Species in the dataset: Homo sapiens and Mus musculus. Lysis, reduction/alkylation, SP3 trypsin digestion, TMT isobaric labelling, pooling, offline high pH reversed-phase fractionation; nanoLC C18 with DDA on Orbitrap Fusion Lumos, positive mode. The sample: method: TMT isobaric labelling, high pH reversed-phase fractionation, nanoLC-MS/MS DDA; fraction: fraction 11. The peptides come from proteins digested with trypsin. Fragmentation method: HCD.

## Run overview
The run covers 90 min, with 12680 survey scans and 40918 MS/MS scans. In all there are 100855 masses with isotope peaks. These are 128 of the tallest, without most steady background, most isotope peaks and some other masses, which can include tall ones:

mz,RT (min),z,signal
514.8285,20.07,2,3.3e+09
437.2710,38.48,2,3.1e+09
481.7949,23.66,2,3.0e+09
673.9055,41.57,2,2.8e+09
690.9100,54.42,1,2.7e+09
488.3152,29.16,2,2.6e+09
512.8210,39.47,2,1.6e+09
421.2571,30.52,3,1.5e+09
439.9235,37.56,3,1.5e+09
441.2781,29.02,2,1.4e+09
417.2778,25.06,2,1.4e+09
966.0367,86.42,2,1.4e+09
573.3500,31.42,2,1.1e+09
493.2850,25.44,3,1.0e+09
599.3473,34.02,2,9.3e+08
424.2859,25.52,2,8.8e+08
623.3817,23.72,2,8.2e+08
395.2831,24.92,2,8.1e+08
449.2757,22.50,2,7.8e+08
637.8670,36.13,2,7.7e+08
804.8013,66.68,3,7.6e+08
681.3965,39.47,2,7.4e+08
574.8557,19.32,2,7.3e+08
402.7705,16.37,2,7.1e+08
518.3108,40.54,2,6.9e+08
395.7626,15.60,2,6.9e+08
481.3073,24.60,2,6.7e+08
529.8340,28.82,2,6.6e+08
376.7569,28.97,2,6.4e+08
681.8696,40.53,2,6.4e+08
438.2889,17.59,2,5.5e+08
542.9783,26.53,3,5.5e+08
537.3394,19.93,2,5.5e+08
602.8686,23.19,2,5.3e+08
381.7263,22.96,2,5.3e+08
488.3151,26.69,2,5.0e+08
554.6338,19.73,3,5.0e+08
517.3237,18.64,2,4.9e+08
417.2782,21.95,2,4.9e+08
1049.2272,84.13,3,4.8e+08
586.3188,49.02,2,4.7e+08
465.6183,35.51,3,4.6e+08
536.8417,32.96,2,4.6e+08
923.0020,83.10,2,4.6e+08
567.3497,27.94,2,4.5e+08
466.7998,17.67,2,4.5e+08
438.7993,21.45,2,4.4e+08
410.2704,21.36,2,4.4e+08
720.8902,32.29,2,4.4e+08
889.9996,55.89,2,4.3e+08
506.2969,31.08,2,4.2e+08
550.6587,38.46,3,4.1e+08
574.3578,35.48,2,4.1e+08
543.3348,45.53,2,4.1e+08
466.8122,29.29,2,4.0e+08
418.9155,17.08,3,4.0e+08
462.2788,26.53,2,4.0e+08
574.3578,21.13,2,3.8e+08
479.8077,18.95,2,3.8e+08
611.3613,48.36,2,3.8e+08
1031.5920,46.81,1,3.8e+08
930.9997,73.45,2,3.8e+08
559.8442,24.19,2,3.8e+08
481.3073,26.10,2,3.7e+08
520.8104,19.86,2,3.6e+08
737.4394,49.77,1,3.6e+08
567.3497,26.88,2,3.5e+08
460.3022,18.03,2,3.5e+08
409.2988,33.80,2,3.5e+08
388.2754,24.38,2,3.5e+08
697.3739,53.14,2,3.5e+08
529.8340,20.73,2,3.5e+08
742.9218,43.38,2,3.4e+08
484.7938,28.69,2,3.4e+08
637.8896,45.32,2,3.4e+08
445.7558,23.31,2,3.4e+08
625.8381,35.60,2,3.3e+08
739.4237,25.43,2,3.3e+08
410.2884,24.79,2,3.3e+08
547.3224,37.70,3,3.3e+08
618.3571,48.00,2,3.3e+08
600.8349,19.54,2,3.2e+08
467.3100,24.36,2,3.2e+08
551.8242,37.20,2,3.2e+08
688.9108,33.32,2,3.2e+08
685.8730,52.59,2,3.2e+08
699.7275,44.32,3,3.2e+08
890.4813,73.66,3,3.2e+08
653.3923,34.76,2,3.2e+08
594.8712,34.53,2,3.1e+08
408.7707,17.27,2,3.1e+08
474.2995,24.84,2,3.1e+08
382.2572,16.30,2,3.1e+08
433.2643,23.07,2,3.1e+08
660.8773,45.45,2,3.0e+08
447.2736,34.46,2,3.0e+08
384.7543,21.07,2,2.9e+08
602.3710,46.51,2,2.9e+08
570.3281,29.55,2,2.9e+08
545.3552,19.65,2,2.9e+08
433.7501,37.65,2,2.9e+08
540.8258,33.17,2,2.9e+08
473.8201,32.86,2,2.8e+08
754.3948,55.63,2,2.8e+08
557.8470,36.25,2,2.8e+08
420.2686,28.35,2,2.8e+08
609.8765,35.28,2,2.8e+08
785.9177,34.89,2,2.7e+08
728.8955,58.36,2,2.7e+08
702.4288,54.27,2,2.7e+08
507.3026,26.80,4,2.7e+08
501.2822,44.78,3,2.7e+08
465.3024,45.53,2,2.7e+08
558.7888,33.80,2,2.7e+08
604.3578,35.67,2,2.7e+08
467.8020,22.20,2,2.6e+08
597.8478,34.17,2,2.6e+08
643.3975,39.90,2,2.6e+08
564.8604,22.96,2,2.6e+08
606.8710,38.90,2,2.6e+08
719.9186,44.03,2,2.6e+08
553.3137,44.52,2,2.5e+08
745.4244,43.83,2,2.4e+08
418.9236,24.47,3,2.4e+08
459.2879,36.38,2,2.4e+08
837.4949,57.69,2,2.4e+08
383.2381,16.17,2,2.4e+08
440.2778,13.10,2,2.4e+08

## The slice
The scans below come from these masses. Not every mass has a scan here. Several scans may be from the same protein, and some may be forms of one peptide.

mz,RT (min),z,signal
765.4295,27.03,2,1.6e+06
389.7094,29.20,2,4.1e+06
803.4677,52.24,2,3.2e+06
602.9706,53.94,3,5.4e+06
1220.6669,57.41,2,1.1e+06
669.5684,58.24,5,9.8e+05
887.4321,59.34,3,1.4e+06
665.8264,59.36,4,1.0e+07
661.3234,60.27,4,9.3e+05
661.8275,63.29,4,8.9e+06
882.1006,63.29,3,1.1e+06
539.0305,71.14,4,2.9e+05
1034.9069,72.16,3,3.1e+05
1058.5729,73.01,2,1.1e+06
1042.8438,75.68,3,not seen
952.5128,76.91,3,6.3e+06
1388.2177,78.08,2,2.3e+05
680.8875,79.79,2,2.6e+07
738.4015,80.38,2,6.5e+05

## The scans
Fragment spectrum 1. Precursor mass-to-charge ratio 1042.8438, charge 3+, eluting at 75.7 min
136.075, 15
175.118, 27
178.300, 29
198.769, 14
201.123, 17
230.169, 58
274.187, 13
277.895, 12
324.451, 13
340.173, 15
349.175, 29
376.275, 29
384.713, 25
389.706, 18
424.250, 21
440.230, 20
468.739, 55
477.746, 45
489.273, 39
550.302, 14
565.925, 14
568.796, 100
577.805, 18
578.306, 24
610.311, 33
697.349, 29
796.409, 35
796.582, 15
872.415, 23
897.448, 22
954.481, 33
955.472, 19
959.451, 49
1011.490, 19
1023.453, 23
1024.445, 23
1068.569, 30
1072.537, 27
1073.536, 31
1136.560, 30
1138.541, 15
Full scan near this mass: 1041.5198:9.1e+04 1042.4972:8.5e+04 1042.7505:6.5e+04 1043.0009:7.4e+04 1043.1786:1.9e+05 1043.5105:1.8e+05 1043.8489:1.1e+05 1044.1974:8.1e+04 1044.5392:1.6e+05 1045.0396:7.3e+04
Sequences that fit:
- (tmt)-GHADSVTGLSLSSEGSYLLSNAM(ox)DNTVR [90%]
Protein: U5 small nuclear ribonucleoprotein 40 kDa protein (Snrnp40, Q6PE01)
Annotation:
175.118 y1
274.187 y2
489.273 y4
1023.453 y9
424.250 b2
610.311 b4
697.349 b5
349.175 b5++
796.409 b6
897.448 b7
954.481 b8
477.746 b8++
577.805 b10++
872.415 y8-CH4SO
959.451 y9-CH4SO
1072.537 y10-CH4SO
340.173 b5-H2O++
389.706 b6-H2O++
440.230 b7-H2O++
468.739 b8-H2O++
568.796 b10-H2O++
201.123 VT internal
136.075 immonium Y
230.169 intact tag
578.306 b10++ 13C
1073.536 y10-CH4SO 13C

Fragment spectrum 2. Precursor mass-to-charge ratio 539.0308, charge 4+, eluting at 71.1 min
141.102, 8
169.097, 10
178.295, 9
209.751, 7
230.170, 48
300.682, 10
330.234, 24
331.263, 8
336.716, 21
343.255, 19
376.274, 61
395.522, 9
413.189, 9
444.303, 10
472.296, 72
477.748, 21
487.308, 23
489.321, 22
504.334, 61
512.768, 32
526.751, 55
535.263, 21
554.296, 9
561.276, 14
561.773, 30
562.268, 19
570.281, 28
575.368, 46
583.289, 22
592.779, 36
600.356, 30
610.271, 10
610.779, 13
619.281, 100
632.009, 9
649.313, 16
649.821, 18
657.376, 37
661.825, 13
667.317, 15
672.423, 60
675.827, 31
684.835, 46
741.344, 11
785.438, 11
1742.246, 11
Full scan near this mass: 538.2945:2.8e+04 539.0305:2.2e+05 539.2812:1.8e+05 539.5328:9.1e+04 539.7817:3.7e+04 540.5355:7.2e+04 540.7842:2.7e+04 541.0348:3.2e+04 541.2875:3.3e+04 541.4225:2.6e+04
Sequences that fit: none found

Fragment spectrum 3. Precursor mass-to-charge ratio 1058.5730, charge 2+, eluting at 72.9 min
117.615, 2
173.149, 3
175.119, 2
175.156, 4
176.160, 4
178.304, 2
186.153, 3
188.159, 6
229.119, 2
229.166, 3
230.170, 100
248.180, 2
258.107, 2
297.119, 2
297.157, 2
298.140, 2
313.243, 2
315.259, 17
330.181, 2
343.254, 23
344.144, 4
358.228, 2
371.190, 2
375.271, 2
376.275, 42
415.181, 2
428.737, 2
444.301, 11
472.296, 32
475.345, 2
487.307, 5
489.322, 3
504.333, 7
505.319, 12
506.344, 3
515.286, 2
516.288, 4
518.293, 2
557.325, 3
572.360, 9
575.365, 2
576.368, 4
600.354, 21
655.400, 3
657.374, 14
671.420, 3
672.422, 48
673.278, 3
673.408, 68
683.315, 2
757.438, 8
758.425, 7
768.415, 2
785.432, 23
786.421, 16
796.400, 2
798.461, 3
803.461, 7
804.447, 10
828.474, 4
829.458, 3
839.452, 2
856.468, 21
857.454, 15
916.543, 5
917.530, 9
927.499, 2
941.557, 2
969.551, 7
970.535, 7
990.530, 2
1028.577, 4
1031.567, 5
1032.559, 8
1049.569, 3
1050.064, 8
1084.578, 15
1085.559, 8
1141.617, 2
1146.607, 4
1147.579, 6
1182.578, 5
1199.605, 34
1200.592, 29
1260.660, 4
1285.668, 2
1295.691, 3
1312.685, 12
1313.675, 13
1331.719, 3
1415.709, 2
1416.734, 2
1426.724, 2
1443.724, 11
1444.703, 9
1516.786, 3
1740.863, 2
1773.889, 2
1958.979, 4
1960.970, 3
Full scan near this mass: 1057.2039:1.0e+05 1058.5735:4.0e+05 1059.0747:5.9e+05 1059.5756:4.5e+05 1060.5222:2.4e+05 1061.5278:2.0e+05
Sequences that fit:
- (tmt)-LEQGQAIDDLMPAQ(deam)K(tmt) [35%]
Protein: Creatine kinase B-type (Ckb, Q04447), if the peptide is right
Annotation:
376.275 y1
505.319 y2
673.408 y4
804.447 y5
917.530 y6
1032.559 y7
1147.579 y8
1260.660 y9
1331.719 y10
1516.786 y12
1773.889 y14
343.254 b1
472.296 b2
600.354 b3
657.374 b4
785.432 b5
856.468 b6
969.551 b7
1084.578 b8
1199.605 b9
1312.685 b10
1443.724 b11
1740.863 b14
487.307 y2-H2O
655.400 y4-H2O
1313.675 y10-H2O
768.415 b5-NH3
839.452 b6-NH3
1182.578 b9-NH3
1426.724 b11-NH3
315.259 a1
444.301 a2
572.360 a3
757.438 a5
828.474 a6
941.557 a7
1049.569 p-H2O++
1050.064 p-NH3++
229.119 ID internal
258.107 EQ internal
298.140 PAQ(deam) internal
344.144 IDD internal
415.181 AIDD internal
230.170 intact tag

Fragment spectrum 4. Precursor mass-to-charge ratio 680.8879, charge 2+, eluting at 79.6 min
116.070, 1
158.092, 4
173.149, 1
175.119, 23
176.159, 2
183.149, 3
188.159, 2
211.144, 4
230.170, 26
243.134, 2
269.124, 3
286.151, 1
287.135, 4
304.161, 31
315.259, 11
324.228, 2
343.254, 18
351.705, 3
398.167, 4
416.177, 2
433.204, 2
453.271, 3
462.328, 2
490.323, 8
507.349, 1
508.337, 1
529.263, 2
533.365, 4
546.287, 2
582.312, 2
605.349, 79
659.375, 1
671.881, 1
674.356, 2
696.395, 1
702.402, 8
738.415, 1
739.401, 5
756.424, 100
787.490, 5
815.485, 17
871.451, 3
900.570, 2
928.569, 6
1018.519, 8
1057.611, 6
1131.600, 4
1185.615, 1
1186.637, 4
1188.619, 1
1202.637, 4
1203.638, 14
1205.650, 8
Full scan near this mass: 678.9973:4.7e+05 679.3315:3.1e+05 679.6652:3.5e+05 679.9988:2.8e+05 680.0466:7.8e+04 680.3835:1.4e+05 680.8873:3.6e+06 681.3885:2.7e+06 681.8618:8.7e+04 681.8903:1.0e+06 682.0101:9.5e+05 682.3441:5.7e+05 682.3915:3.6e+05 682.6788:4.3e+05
Sequences that fit:
- (tmt)-LFDPIIEER [99%]
Protein: Creatine kinase B-type (Ckb, Q04447)
Annotation:
175.119 y1
304.161 y2
433.204 y3
546.287 y4
659.375 y5
756.424 y6
871.451 y7
1018.519 y8
343.254 b1
490.323 b2
605.349 b3
702.402 b4
815.485 b5
928.569 b6
1057.611 b7
158.092 y1-NH3
286.151 y2-H2O
287.135 y2-NH3
416.177 y3-NH3
529.263 y4-NH3
738.415 y6-H2O
739.401 y6-NH3
315.259 a1
462.328 a2
787.490 a5
900.570 a6
671.881 p-H2O++
183.149 PI-CO internal
211.144 PI internal
243.134 IE internal
324.228 PII internal
453.271 PIIE internal
582.312 PIIEE internal
230.170 intact tag

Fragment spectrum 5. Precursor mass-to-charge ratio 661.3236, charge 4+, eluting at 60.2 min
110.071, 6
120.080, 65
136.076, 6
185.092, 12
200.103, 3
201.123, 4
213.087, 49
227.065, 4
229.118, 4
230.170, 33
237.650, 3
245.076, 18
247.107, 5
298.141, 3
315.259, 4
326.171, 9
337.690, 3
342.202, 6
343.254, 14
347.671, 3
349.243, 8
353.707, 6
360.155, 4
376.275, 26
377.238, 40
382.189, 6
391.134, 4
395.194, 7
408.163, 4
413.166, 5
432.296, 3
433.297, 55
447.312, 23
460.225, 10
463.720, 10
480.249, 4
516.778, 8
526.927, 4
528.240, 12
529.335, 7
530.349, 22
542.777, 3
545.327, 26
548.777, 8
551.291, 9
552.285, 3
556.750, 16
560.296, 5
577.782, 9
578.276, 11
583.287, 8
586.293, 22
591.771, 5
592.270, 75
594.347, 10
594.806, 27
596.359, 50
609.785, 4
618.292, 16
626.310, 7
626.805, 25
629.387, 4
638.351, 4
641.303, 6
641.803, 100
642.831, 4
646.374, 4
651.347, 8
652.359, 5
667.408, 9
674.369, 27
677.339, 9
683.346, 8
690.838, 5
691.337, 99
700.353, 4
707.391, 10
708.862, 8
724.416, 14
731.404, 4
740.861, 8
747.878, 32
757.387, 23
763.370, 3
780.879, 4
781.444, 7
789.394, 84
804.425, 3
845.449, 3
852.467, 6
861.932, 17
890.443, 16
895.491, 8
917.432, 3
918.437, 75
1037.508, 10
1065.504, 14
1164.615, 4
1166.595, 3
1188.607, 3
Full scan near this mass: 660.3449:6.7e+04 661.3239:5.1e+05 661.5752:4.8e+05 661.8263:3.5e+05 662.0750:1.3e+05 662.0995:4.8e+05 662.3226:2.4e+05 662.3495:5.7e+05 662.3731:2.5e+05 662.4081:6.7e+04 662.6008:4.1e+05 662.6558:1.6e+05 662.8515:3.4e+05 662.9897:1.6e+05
Sequences that fit:
- (tmt)-FPAEDEFPDLSS(-h2o)HNNHM(ox)AK(tmt) [80%]
- (tmt)-FPAEDEFPDLS(-h2o)SHNNHM(ox)AK(tmt) [10%]
The site of the modification is ambiguous.
Protein: Creatine kinase B-type (Ckb, Q04447)
Annotation for the first candidate:
376.275 y1
447.312 y2
594.347 y3
731.404 y4
845.449 y5
480.249 y6++
548.777 y7++
583.287 y8++
626.805 y9++
683.346 y10++
740.861 y11++
377.238 b1
545.327 b3
674.369 b4
789.394 b5
918.437 b6
1065.504 b7
530.349 y3-CH4SO
667.408 y4-CH4SO
781.444 y5-CH4SO
895.491 y6-CH4SO
516.778 y7-CH4SO++
551.291 y8-CH4SO++
1188.607 y9-CH4SO
594.806 y9-CH4SO++
618.292 y9-NH3++
651.347 y10-CH4SO++
708.862 y11-CH4SO++
780.879 y12-NH3++
349.243 a1
646.374 a4
890.443 a6
1037.508 a7
298.141 PAE internal
326.171 PDL internal
360.155 FPD internal
408.163 SS(-h2o)HN internal
413.166 PAED internal
110.071 immonium H
120.080 immonium F
230.170 intact tag

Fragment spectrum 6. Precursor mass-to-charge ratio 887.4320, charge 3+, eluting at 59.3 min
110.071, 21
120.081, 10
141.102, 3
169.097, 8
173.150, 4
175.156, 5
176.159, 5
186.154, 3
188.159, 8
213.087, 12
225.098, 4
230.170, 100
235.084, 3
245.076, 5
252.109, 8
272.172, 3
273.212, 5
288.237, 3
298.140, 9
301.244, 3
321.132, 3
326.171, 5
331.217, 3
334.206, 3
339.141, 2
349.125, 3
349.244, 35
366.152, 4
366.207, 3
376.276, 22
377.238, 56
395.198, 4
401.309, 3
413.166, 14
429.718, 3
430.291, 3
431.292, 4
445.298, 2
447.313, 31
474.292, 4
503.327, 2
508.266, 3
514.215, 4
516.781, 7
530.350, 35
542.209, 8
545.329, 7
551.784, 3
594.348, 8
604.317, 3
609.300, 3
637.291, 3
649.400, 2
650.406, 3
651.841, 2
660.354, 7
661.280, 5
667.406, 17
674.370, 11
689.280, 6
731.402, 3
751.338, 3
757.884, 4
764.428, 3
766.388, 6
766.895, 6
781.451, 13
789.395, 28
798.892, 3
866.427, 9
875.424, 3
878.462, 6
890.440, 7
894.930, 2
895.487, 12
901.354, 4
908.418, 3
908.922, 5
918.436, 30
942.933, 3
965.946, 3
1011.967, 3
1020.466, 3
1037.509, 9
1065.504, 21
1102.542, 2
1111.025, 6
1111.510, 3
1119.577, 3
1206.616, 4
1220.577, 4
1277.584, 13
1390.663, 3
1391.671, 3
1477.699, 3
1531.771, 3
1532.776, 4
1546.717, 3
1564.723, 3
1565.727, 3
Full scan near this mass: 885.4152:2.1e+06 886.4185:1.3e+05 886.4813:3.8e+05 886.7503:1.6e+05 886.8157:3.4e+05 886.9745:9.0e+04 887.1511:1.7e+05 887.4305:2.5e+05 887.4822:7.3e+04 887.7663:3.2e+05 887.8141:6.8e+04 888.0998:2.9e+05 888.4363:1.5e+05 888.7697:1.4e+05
Sequences that fit:
- (tmt)-FPAEDEFPDLSSHNNHM(ox)AK(tmt) [99%]
Protein: Creatine kinase B-type (Ckb, Q04447)
Annotation:
376.276 y1
447.313 y2
594.348 y3
731.402 y4
366.207 y4++
377.238 b1
474.292 b2
545.329 b3
674.370 b4
789.395 b5
918.436 b6
1065.504 b7
1277.584 b9
1390.663 b10
1477.699 b11
1564.723 b12
908.418 b14++
430.291 y2-NH3
530.350 y3-CH4SO
667.406 y4-CH4SO
334.206 y4-CH4SO++
781.451 y5-CH4SO
895.487 y6-CH4SO
1119.577 y8-CH4SO
1206.616 y9-CH4SO
1531.771 y12-CH4SO
1546.717 b12-H2O
349.244 a1
890.440 a6
1037.509 a7
298.140 PAE internal
326.171 PDL internal
339.141 SHN internal
366.152 HNN internal
413.166 PAED internal
542.209 PAEDE internal
637.291 PDLSSH internal
110.071 immonium H
120.081 immonium F
230.170 intact tag
908.922 b14++ 13C
1391.671 b10 13C
1532.776 y12-CH4SO 13C
1565.727 b12 13C

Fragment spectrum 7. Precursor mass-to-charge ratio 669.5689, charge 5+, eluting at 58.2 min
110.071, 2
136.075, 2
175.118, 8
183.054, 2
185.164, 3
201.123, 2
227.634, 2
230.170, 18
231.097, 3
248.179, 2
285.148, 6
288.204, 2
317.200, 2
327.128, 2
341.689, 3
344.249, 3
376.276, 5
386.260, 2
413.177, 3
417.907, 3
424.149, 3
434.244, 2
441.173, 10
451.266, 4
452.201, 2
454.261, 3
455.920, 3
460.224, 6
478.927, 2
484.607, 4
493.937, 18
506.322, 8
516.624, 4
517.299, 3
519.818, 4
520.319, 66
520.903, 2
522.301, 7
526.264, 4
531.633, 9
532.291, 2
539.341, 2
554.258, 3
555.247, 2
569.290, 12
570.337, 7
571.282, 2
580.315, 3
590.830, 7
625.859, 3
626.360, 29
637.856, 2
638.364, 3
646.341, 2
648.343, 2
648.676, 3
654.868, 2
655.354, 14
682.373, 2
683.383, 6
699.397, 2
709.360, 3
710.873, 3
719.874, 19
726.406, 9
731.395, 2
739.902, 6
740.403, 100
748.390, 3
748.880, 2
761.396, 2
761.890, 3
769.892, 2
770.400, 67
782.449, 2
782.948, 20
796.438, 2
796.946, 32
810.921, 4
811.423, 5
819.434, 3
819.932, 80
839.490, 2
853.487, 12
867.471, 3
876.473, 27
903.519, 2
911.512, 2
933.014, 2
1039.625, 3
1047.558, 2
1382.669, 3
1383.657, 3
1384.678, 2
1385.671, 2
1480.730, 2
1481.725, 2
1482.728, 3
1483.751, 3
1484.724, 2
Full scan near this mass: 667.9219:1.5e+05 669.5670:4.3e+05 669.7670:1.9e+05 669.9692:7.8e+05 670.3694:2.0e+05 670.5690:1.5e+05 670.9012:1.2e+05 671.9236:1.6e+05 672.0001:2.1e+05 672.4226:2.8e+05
Sequences that fit:
- (tmt)-SHDLK(tmt)PN(deam)GGNILVTEENK(tmt)EEYIR [95%]
Protein: E3 ubiquitin-protein ligase Itchy (Itch, Q8C863)
Annotation:
175.118 y1
288.204 y2
451.266 y3
580.315 y4
709.360 y5
590.830 y7++
655.354 y8++
719.874 y9++
770.400 y10++
819.932 y11++
876.473 y12++
933.014 y13++
317.200 b1
454.261 b2
227.634 b2++
569.290 b3
285.148 b3++
682.373 b4
341.689 b4++
1039.625 b5
520.319 b5++
626.360 b7++
417.907 b7+++
654.868 b8++
683.383 b9++
455.920 b9+++
740.403 b10++
493.937 b10+++
796.946 b11++
531.633 b11+++
853.487 b12++
434.244 y3-NH3
646.341 y8-H2O++
710.873 y9-H2O++
761.396 y10-H2O++
761.890 y10-NH3++
810.921 y11-H2O++
811.423 y11-NH3++
867.471 y12-H2O++
731.395 b10-H2O++
201.123 VT internal
231.097 TE internal
327.128 PN(deam)GG internal
441.173 PN(deam)GGN internal
554.258 PN(deam)GGNI internal
110.071 immonium H
136.075 immonium Y
230.170 intact tag

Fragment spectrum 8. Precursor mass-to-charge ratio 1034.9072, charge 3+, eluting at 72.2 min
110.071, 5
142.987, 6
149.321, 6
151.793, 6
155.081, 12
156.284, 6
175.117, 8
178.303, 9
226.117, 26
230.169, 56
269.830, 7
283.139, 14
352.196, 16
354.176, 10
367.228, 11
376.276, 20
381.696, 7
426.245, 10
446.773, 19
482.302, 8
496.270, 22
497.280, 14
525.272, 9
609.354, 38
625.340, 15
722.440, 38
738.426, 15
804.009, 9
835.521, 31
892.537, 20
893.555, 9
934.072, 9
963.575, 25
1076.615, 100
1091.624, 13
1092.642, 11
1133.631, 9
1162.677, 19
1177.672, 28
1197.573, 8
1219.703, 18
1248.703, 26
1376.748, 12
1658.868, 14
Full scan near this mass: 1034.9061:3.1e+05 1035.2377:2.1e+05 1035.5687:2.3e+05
Sequences that fit:
- (tmt)-HELLLGAAGAGPGAGPQQATPGALLQAGPPR [99%]
Protein: U5 small nuclear ribonucleoprotein 40 kDa protein (Snrnp40, Q6PE01)
Annotation:
175.117 y1
426.245 y4
497.280 y5
625.340 y6
738.426 y7
1076.615 y11
1177.672 y12
1248.703 y13
1376.748 y14
1658.868 y17
367.228 b1
496.270 b2
609.354 b3
722.440 b4
835.521 b5
892.537 b6
446.773 b6++
963.575 b7
482.302 b7++
1091.624 b9
1162.677 b10
1219.703 b11
352.196 y3-NH3
155.081 GP internal
226.117 PQ internal
283.139 GPQ internal
354.176 PQQ internal
110.071 immonium H
230.169 intact tag

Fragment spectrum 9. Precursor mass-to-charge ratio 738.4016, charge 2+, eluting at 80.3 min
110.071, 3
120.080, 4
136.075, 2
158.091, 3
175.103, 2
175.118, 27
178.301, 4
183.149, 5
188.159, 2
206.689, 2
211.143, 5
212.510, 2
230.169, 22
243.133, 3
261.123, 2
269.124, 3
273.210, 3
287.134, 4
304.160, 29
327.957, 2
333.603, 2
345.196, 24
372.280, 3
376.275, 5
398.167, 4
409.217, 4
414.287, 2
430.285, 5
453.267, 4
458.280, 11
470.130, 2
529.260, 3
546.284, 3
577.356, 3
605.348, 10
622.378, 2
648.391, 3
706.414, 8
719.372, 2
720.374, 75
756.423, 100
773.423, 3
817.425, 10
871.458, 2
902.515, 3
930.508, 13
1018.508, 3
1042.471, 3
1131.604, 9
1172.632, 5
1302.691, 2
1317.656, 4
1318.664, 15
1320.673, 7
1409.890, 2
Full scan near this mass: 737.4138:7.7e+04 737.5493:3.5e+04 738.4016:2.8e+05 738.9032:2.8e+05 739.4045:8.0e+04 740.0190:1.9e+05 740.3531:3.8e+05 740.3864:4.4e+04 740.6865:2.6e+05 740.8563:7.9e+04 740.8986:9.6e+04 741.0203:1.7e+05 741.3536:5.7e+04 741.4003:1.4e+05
Relative to scan 4, this peptide measures about 115.03 Da heavier. The peaks in common include scan 4's y1, y2, y4, y6, y7 and y8. Moved by the same mass: scan 4's b1 to 458.280 (b2 here), b2 to 605.348 (b3 here), b3 to 720.374 (b4 here), b4 to 817.425 (b5 here), b5 to 930.508 (b6 here).
Sequences that fit:
- (tmt)-DLFDPIIEER [99%]
Protein: Creatine kinase B-type (Ckb, Q04447)
Annotation:
175.118 y1
304.160 y2
546.284 y4
756.423 y6
871.458 y7
1018.508 y8
1131.604 y9
345.196 b1
458.280 b2
605.348 b3
720.374 b4
817.425 b5
930.508 b6
1172.632 b8
158.091 y1-NH3
287.134 y2-NH3
529.260 y4-NH3
430.285 a2
577.356 a3
902.515 a6
183.149 PI-CO internal
211.143 PI internal
243.133 IE internal
453.267 PIIE internal
120.080 immonium F
230.169 intact tag

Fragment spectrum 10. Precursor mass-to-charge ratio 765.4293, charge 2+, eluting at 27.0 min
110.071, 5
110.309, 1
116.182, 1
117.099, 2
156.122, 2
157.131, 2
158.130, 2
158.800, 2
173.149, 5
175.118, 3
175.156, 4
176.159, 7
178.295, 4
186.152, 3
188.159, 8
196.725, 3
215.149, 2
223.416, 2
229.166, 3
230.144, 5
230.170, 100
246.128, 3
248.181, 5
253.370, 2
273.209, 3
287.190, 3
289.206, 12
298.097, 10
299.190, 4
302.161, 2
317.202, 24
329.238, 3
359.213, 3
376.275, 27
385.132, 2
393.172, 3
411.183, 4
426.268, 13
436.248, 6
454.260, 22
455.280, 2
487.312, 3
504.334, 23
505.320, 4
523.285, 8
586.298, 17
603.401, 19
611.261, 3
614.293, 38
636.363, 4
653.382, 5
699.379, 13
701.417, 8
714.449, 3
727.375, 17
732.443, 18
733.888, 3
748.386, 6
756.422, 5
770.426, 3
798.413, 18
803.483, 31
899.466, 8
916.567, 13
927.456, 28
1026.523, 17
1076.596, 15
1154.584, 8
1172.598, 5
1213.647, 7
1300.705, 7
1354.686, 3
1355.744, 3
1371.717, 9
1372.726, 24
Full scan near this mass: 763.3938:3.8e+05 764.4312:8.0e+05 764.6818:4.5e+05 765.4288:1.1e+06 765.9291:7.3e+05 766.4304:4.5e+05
Sequences that fit: none found

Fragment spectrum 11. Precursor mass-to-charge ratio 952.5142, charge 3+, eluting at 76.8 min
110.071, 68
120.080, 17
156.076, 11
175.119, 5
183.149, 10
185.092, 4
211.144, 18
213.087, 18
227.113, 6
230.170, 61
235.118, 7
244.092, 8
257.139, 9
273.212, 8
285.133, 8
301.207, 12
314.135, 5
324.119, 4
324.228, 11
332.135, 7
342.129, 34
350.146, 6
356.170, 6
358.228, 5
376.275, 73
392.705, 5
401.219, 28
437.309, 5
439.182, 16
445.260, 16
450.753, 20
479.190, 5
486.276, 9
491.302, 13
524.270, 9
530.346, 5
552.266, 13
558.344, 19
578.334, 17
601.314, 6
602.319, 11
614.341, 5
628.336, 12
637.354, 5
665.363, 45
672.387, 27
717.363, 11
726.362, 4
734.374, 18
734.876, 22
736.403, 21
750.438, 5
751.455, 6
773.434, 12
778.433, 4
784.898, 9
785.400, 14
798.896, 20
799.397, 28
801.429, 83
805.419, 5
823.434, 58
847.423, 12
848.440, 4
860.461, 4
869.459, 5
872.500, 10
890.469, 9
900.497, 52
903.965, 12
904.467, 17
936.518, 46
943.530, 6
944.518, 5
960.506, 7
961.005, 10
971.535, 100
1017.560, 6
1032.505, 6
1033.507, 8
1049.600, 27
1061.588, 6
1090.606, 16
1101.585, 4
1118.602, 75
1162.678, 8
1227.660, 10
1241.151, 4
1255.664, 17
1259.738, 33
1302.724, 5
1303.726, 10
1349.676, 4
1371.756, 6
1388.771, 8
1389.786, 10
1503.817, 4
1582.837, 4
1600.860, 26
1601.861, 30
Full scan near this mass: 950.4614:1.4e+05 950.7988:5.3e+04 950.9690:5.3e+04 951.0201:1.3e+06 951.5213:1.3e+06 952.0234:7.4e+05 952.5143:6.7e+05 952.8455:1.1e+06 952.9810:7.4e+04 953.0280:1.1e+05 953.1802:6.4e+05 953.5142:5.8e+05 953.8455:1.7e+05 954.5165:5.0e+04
Sequences that fit:
- (tmt)-AGSINEVAFHPDEPIILSASSDK(tmt) [65%]
- (tmt)-AGSINEVAFHPDEPIIISASSDK(tmt) [35%]
Leucine and isoleucine cannot be told apart here.
Protein: U5 small nuclear ribonucleoprotein 40 kDa protein (Snrnp40, Q6PE01)
Annotation for the first candidate:
376.275 y1
491.302 y2
578.334 y3
665.363 y4
736.403 y5
823.434 y6
936.518 y7
1049.600 y8
1162.678 y9
1259.738 y10
1388.771 y11
1503.817 y12
1600.860 y13
869.459 y14++
301.207 b1
358.228 b2
445.260 b3
558.344 b4
672.387 b5
801.429 b6
900.497 b7
971.535 b8
1118.602 b9
1255.664 b10
628.336 b10++
734.374 b12++
798.896 b13++
847.423 b14++
903.965 b15++
960.506 b16++
805.419 y6-H2O
1371.756 y11-NH3
1582.837 y13-H2O
860.461 y14-H2O++
1101.585 b9-NH3
273.212 a1
530.346 a4
773.434 a6
872.500 a7
1090.606 a9
1227.660 a10
183.149 PI-CO internal
185.092 PD-CO internal
211.144 PI internal
213.087 PD internal
235.118 HP internal
244.092 NE internal
257.139 FH-CO internal
285.133 FH internal
324.119 PDE-H2O internal
324.228 PII internal
342.129 PDE internal
350.146 HPD internal
356.170 AFH internal
437.309 PIIL internal
439.182 PDEP internal
479.190 HPDE internal
552.266 PDEPI internal
110.071 immonium H
120.080 immonium F
230.170 intact tag
734.876 b12++ 13C
799.397 b13++ 13C
904.467 b15++ 13C
961.005 b16++ 13C
1389.786 y11 13C
1601.861 y13 13C

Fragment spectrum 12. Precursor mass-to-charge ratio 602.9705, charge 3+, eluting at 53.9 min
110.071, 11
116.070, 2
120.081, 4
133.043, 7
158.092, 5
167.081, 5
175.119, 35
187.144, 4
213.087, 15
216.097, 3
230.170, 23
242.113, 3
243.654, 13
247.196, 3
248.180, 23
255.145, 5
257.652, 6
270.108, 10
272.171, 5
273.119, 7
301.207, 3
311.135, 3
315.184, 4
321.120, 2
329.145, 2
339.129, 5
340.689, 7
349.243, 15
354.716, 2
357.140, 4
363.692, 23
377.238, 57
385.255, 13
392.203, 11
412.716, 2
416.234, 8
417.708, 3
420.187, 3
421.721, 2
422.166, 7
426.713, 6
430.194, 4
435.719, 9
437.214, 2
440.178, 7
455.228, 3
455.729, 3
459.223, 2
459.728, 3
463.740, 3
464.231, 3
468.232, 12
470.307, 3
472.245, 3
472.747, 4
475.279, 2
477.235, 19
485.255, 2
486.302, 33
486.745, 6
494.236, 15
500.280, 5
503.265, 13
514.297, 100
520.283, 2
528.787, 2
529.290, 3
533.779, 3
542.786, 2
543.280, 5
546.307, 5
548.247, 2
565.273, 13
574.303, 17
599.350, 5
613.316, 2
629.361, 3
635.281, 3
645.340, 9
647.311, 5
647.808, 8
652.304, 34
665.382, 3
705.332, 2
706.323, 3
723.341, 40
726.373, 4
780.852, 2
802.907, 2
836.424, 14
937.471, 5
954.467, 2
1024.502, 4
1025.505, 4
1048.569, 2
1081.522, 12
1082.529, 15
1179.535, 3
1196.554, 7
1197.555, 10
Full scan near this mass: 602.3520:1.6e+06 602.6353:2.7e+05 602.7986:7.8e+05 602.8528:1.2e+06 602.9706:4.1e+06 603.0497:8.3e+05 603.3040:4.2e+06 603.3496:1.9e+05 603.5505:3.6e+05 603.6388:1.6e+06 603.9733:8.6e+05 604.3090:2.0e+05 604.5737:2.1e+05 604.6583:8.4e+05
Sequences that fit:
- (tmt)-FHPN(deam)GSTLASAGFDR [99%]
Protein: U5 small nuclear ribonucleoprotein 40 kDa protein (Snrnp40, Q6PE01)
Annotation:
175.119 y1
437.214 y3
494.236 y4
565.273 y5
652.304 y6
723.341 y7
836.424 y8
937.471 y9
1024.502 y10
1081.522 y11
1196.554 y12
647.311 y13++
377.238 b1
514.297 b2
257.652 b2++
726.373 b4
363.692 b4++
392.203 b5++
435.719 b6++
542.786 b8++
158.092 y1-NH3
273.119 y2-NH3
420.187 y3-NH3
548.247 y5-NH3
635.281 y6-NH3
705.332 y7-H2O
1179.535 y12-NH3
426.713 b6-H2O++
477.235 b7-H2O++
533.779 b8-H2O++
349.243 a1
486.302 a2
213.087 PN(deam) internal
216.097 SAG internal
270.108 PN(deam)G internal
357.140 PN(deam)GS internal
110.071 immonium H
120.081 immonium F
230.170 intact tag
1025.505 y10 13C
1082.529 y11 13C
1197.555 y12 13C

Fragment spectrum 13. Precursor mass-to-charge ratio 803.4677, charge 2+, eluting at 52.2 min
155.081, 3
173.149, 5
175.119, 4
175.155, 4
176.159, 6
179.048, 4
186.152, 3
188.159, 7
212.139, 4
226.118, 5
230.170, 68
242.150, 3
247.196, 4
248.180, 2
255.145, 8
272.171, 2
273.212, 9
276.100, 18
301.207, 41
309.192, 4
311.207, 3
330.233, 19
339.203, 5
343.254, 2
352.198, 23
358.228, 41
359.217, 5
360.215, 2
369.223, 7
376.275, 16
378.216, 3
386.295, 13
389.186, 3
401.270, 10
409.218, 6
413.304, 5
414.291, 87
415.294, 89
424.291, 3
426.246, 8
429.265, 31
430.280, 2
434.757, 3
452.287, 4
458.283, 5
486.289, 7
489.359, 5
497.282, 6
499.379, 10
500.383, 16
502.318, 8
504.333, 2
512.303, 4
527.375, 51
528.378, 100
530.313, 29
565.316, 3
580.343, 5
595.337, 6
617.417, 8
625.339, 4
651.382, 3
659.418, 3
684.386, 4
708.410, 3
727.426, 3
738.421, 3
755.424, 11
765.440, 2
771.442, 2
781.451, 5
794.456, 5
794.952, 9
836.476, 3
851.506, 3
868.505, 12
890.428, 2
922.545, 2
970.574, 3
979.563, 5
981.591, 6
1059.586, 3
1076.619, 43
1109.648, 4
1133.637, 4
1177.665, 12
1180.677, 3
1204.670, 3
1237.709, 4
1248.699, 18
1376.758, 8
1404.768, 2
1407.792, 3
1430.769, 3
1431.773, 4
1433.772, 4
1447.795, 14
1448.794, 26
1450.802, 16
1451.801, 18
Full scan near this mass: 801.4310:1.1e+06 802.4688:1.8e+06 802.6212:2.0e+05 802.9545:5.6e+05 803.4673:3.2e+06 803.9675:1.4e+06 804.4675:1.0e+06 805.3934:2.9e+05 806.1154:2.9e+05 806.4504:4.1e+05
Compared with scan 8, the neutral mass is about 1496.78 Da lighter. Recurring here: scan 8's y1, y4, y5, y6, y7, y11, y12 and y13.
Sequences that fit:
- (tmt)-QATPGALLQAGPPR [99%]
Protein: U5 small nuclear ribonucleoprotein 40 kDa protein (Snrnp40, Q6PE01)
Annotation:
175.119 y1
272.171 y2
369.223 y3
426.246 y4
497.282 y5
625.339 y6
738.421 y7
851.506 y8
922.545 y9
979.563 y10
1076.619 y11
1177.665 y12
1248.699 y13
358.228 b1
429.265 b2
530.313 b3
684.386 b5
755.424 b6
868.505 b7
981.591 b8
1109.648 b9
1180.677 b10
1237.709 b11
255.145 y2-NH3
352.198 y3-NH3
409.218 y4-NH3
1059.586 y11-NH3
512.303 b3-H2O
330.233 a1
401.270 a2
502.318 a3
727.426 a6
794.456 p-H2O++
794.952 p-NH3++
226.118 PGA internal
242.150 GAL internal
339.203 PGAL internal
452.287 PGALL internal
580.343 PGALLQ internal
230.170 intact tag

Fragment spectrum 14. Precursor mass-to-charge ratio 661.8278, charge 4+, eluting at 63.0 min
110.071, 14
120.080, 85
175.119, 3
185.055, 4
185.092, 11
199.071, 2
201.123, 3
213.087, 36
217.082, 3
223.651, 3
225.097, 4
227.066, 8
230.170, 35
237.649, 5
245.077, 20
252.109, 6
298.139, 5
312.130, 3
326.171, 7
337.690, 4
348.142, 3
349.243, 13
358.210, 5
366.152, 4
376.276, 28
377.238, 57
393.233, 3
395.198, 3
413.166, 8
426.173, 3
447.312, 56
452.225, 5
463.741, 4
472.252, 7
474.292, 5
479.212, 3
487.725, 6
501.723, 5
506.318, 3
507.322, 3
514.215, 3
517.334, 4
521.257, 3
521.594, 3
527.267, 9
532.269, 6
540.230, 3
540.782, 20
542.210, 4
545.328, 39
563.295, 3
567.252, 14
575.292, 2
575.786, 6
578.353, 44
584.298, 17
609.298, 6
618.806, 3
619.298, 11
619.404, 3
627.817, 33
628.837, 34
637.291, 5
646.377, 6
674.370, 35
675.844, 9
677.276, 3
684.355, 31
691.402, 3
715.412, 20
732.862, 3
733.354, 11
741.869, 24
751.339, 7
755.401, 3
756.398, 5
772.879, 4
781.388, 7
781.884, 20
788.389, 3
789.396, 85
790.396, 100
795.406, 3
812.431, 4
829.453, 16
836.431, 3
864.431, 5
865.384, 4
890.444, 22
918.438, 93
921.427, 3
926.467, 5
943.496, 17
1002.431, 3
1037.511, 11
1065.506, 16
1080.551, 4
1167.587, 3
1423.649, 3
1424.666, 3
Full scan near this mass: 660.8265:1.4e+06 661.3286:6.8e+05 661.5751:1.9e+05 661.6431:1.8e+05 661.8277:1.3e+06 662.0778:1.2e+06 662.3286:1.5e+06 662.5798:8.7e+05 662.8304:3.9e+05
Against scan 6, this peptide measures about 15.99 Da lighter. Recurring here: that scan's b2, b3, b4, b5, b6, b7, y1 and y2. Shifted by that mass, divided by the ion's charge: that scan's y3 to 578.353, y4 to 715.412, y4++ to 358.210.
Sequences that fit:
- (tmt)-FPAEDEFPDLSSHNNHMAK(tmt) [99%]
Protein: Creatine kinase B-type (Ckb, Q04447)
Annotation:
376.276 y1
447.312 y2
578.353 y3
715.412 y4
358.210 y4++
829.453 y5
943.496 y6
472.252 y6++
1080.551 y7
540.782 y7++
1167.587 y8
584.298 y8++
627.817 y9++
684.355 y10++
741.869 y11++
790.396 y12++
527.267 y12+++
619.298 y14+++
377.238 b1
474.292 b2
545.328 b3
674.370 b4
789.396 b5
918.438 b6
1065.506 b7
812.431 y5-NH3
926.467 y6-NH3
463.741 y6-NH3++
532.269 y7-NH3++
575.292 y8-H2O++
575.786 y8-NH3++
618.806 y9-H2O++
675.844 y10-NH3++
732.862 y11-H2O++
733.354 y11-NH3++
781.388 y12-H2O++
781.884 y12-NH3++
349.243 a1
517.334 a3
646.377 a4
890.444 a6
1037.511 a7
185.092 PD-CO internal
201.123 LS internal
213.087 PD internal
217.082 ED-CO internal
225.097 SH internal
227.066 ED-H2O internal
245.077 ED internal
252.109 HN internal
298.139 PAE internal
312.130 SSH internal
326.171 PDL internal
366.152 HNN internal
413.166 PAED internal
426.173 SSHN internal
542.210 PAEDE internal
637.291 PDLSSH internal
110.071 immonium H
120.080 immonium F
230.170 intact tag

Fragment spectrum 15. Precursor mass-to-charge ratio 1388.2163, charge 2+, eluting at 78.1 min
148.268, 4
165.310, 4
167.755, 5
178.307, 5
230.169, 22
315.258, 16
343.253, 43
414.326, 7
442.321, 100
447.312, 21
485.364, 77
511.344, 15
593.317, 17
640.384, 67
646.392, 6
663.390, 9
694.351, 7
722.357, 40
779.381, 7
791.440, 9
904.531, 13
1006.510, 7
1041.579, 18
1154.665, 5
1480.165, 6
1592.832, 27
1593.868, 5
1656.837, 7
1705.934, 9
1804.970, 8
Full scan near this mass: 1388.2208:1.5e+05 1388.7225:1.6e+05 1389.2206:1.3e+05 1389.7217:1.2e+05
Sequences that fit:
- (tmt)-LVC(triox)EGQVLPEM(ox)EIHLQTDAK(tmt) [85%]
- (tmt)-LVC(triox)EGQVLP(ox)EMEIHLQTDAK(tmt) [5%]
The site of the modification is ambiguous.
Protein: Heat shock protein 75 kDa, mitochondrial (Trap1, Q9CQN1)
Annotation for the first candidate:
447.312 y2
663.390 y4
791.440 y5
904.531 y6
1041.579 y7
1154.665 y8
1656.837 y12
343.253 b1
442.321 b2
593.317 b3
722.357 b4
779.381 b5
1006.510 b7
1705.934 y13-CH4SO
315.258 a1
414.326 a2
230.169 intact tag

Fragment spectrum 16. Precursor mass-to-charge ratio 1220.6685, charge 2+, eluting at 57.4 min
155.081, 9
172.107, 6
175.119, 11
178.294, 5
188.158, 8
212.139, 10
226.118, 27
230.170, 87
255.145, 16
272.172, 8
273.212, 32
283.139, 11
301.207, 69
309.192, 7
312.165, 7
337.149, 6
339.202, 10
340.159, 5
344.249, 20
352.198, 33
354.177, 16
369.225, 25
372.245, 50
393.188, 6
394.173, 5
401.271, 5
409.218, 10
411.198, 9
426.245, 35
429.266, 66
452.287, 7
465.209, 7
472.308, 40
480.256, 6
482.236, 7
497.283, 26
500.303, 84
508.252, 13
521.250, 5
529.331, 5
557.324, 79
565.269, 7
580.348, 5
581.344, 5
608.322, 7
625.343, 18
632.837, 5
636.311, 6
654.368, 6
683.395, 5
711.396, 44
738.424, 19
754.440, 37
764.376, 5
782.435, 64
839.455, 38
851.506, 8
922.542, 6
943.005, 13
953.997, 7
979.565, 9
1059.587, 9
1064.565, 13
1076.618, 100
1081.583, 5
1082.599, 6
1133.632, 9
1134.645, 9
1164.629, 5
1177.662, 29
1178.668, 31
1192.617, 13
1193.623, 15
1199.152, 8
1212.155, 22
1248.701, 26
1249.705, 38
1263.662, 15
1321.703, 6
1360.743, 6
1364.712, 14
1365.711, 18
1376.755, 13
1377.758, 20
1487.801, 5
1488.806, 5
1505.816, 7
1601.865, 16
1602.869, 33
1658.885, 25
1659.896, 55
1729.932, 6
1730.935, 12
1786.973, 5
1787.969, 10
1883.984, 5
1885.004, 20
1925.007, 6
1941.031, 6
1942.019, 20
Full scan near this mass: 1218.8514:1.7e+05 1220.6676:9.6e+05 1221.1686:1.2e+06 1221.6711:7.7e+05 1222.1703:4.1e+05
Relative to scan 8, this peptide measures about 662.38 Da lighter. Shared peaks include scan 8's y5, y6, y7, y11, y12, y13, y14 and y17. Shifted by that mass: that scan's b10 to 500.303 (b4 here), b11 to 557.324 (b5 here).
Sequences that fit:
- (tmt)-AAGAGPGAGPQQATPGALLQAGPPR [99%]
Protein: U5 small nuclear ribonucleoprotein 40 kDa protein (Snrnp40, Q6PE01)
Annotation:
175.119 y1
272.172 y2
369.225 y3
426.245 y4
497.283 y5
625.343 y6
738.424 y7
851.506 y8
922.542 y9
979.565 y10
1076.618 y11
1177.662 y12
1248.701 y13
1376.755 y14
1601.865 y16
1658.885 y17
1729.932 y18
1786.973 y19
1883.984 y20
1941.031 y21
301.207 b1
372.245 b2
429.266 b3
500.303 b4
557.324 b5
654.368 b6
711.396 b7
782.435 b8
839.455 b9
1064.565 b11
1192.617 b12
1263.662 b13
1364.712 b14
255.145 y2-NH3
352.198 y3-NH3
409.218 y4-NH3
480.256 y5-NH3
608.322 y6-NH3
1059.587 y11-NH3
1487.801 y15-NH3
273.212 a1
344.249 a2
401.271 a3
472.308 a4
529.331 a5
754.440 a8
1164.629 a12
1212.155 p-NH3++
155.081 GP internal
226.118 PQ internal
283.139 GPQ internal
339.202 PGAL internal
354.177 PQQ internal
411.198 GPQQ internal
452.287 PGALL internal
508.252 PGAGPQ internal
580.348 PGALLQ internal
230.170 intact tag
1178.668 y12 13C
1193.623 b12 13C
1249.705 y13 13C
1365.711 b14 13C
1377.758 y14 13C
1488.806 y15-NH3 13C
1787.969 y19 13C

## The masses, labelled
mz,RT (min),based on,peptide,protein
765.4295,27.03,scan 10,no label,-
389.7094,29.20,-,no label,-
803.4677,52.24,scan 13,(tmt)-QATPGALLQAGPPR,Snrnp40
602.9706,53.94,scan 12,(tmt)-FHPN(deam)GSTLASAGFDR,Snrnp40
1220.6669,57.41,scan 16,(tmt)-AAGAGPGAGPQQATPGALLQAGPPR,Snrnp40
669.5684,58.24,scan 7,(tmt)-SHDLK(tmt)PN(deam)GGNILVTEENK(tmt)EEYIR,Itch
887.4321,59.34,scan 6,(tmt)-FPAEDEFPDLSSHNNHM(ox)AK(tmt),Ckb
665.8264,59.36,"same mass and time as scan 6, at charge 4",(tmt)-FPAEDEFPDLSSHNNHM(ox)AK(tmt),Ckb
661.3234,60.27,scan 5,(tmt)-FPAEDEFPDLSS(-h2o)HNNHM(ox)AK(tmt) (site uncertain),Ckb
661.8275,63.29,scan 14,(tmt)-FPAEDEFPDLSSHNNHMAK(tmt),Ckb
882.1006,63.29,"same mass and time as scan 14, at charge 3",(tmt)-FPAEDEFPDLSSHNNHMAK(tmt),Ckb
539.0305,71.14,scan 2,no label,-
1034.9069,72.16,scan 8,(tmt)-HELLLGAAGAGPGAGPQQATPGALLQAGPPR,Snrnp40
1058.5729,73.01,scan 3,(tmt)-LEQGQAIDDLMPAQ(deam)K(tmt) (only a guess),"Ckb, if the peptide is right"
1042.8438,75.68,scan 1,(tmt)-GHADSVTGLSLSSEGSYLLSNAM(ox)DNTVR,Snrnp40
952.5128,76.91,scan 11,(tmt)-AGSINEVAFHPDEPIILSASSDK(tmt) (I or L uncertain),Snrnp40
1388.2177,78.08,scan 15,(tmt)-LVC(triox)EGQVLPEM(ox)EIHLQTDAK(tmt) (site uncertain),Trap1
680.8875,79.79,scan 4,(tmt)-LFDPIIEER,Ckb
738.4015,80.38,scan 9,(tmt)-DLFDPIIEER,Ckb

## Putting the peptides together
- Scans 1, 8, 11, 12, 13 and 16: 6 peptides of U5 small nuclear ribonucleoprotein 40 kDa protein (Snrnp40, Q6PE01). These scans cover residues 22-52, 75-89, 234-261 and 328-350 of its 358 residues.
- Scans 4, 5, 6, 9 and 14: 3 peptides of Creatine kinase B-type (Ckb, Q04447). These scans cover residues 14-32 and 87-96 of its 381 residues. Scan 3 may belong here too.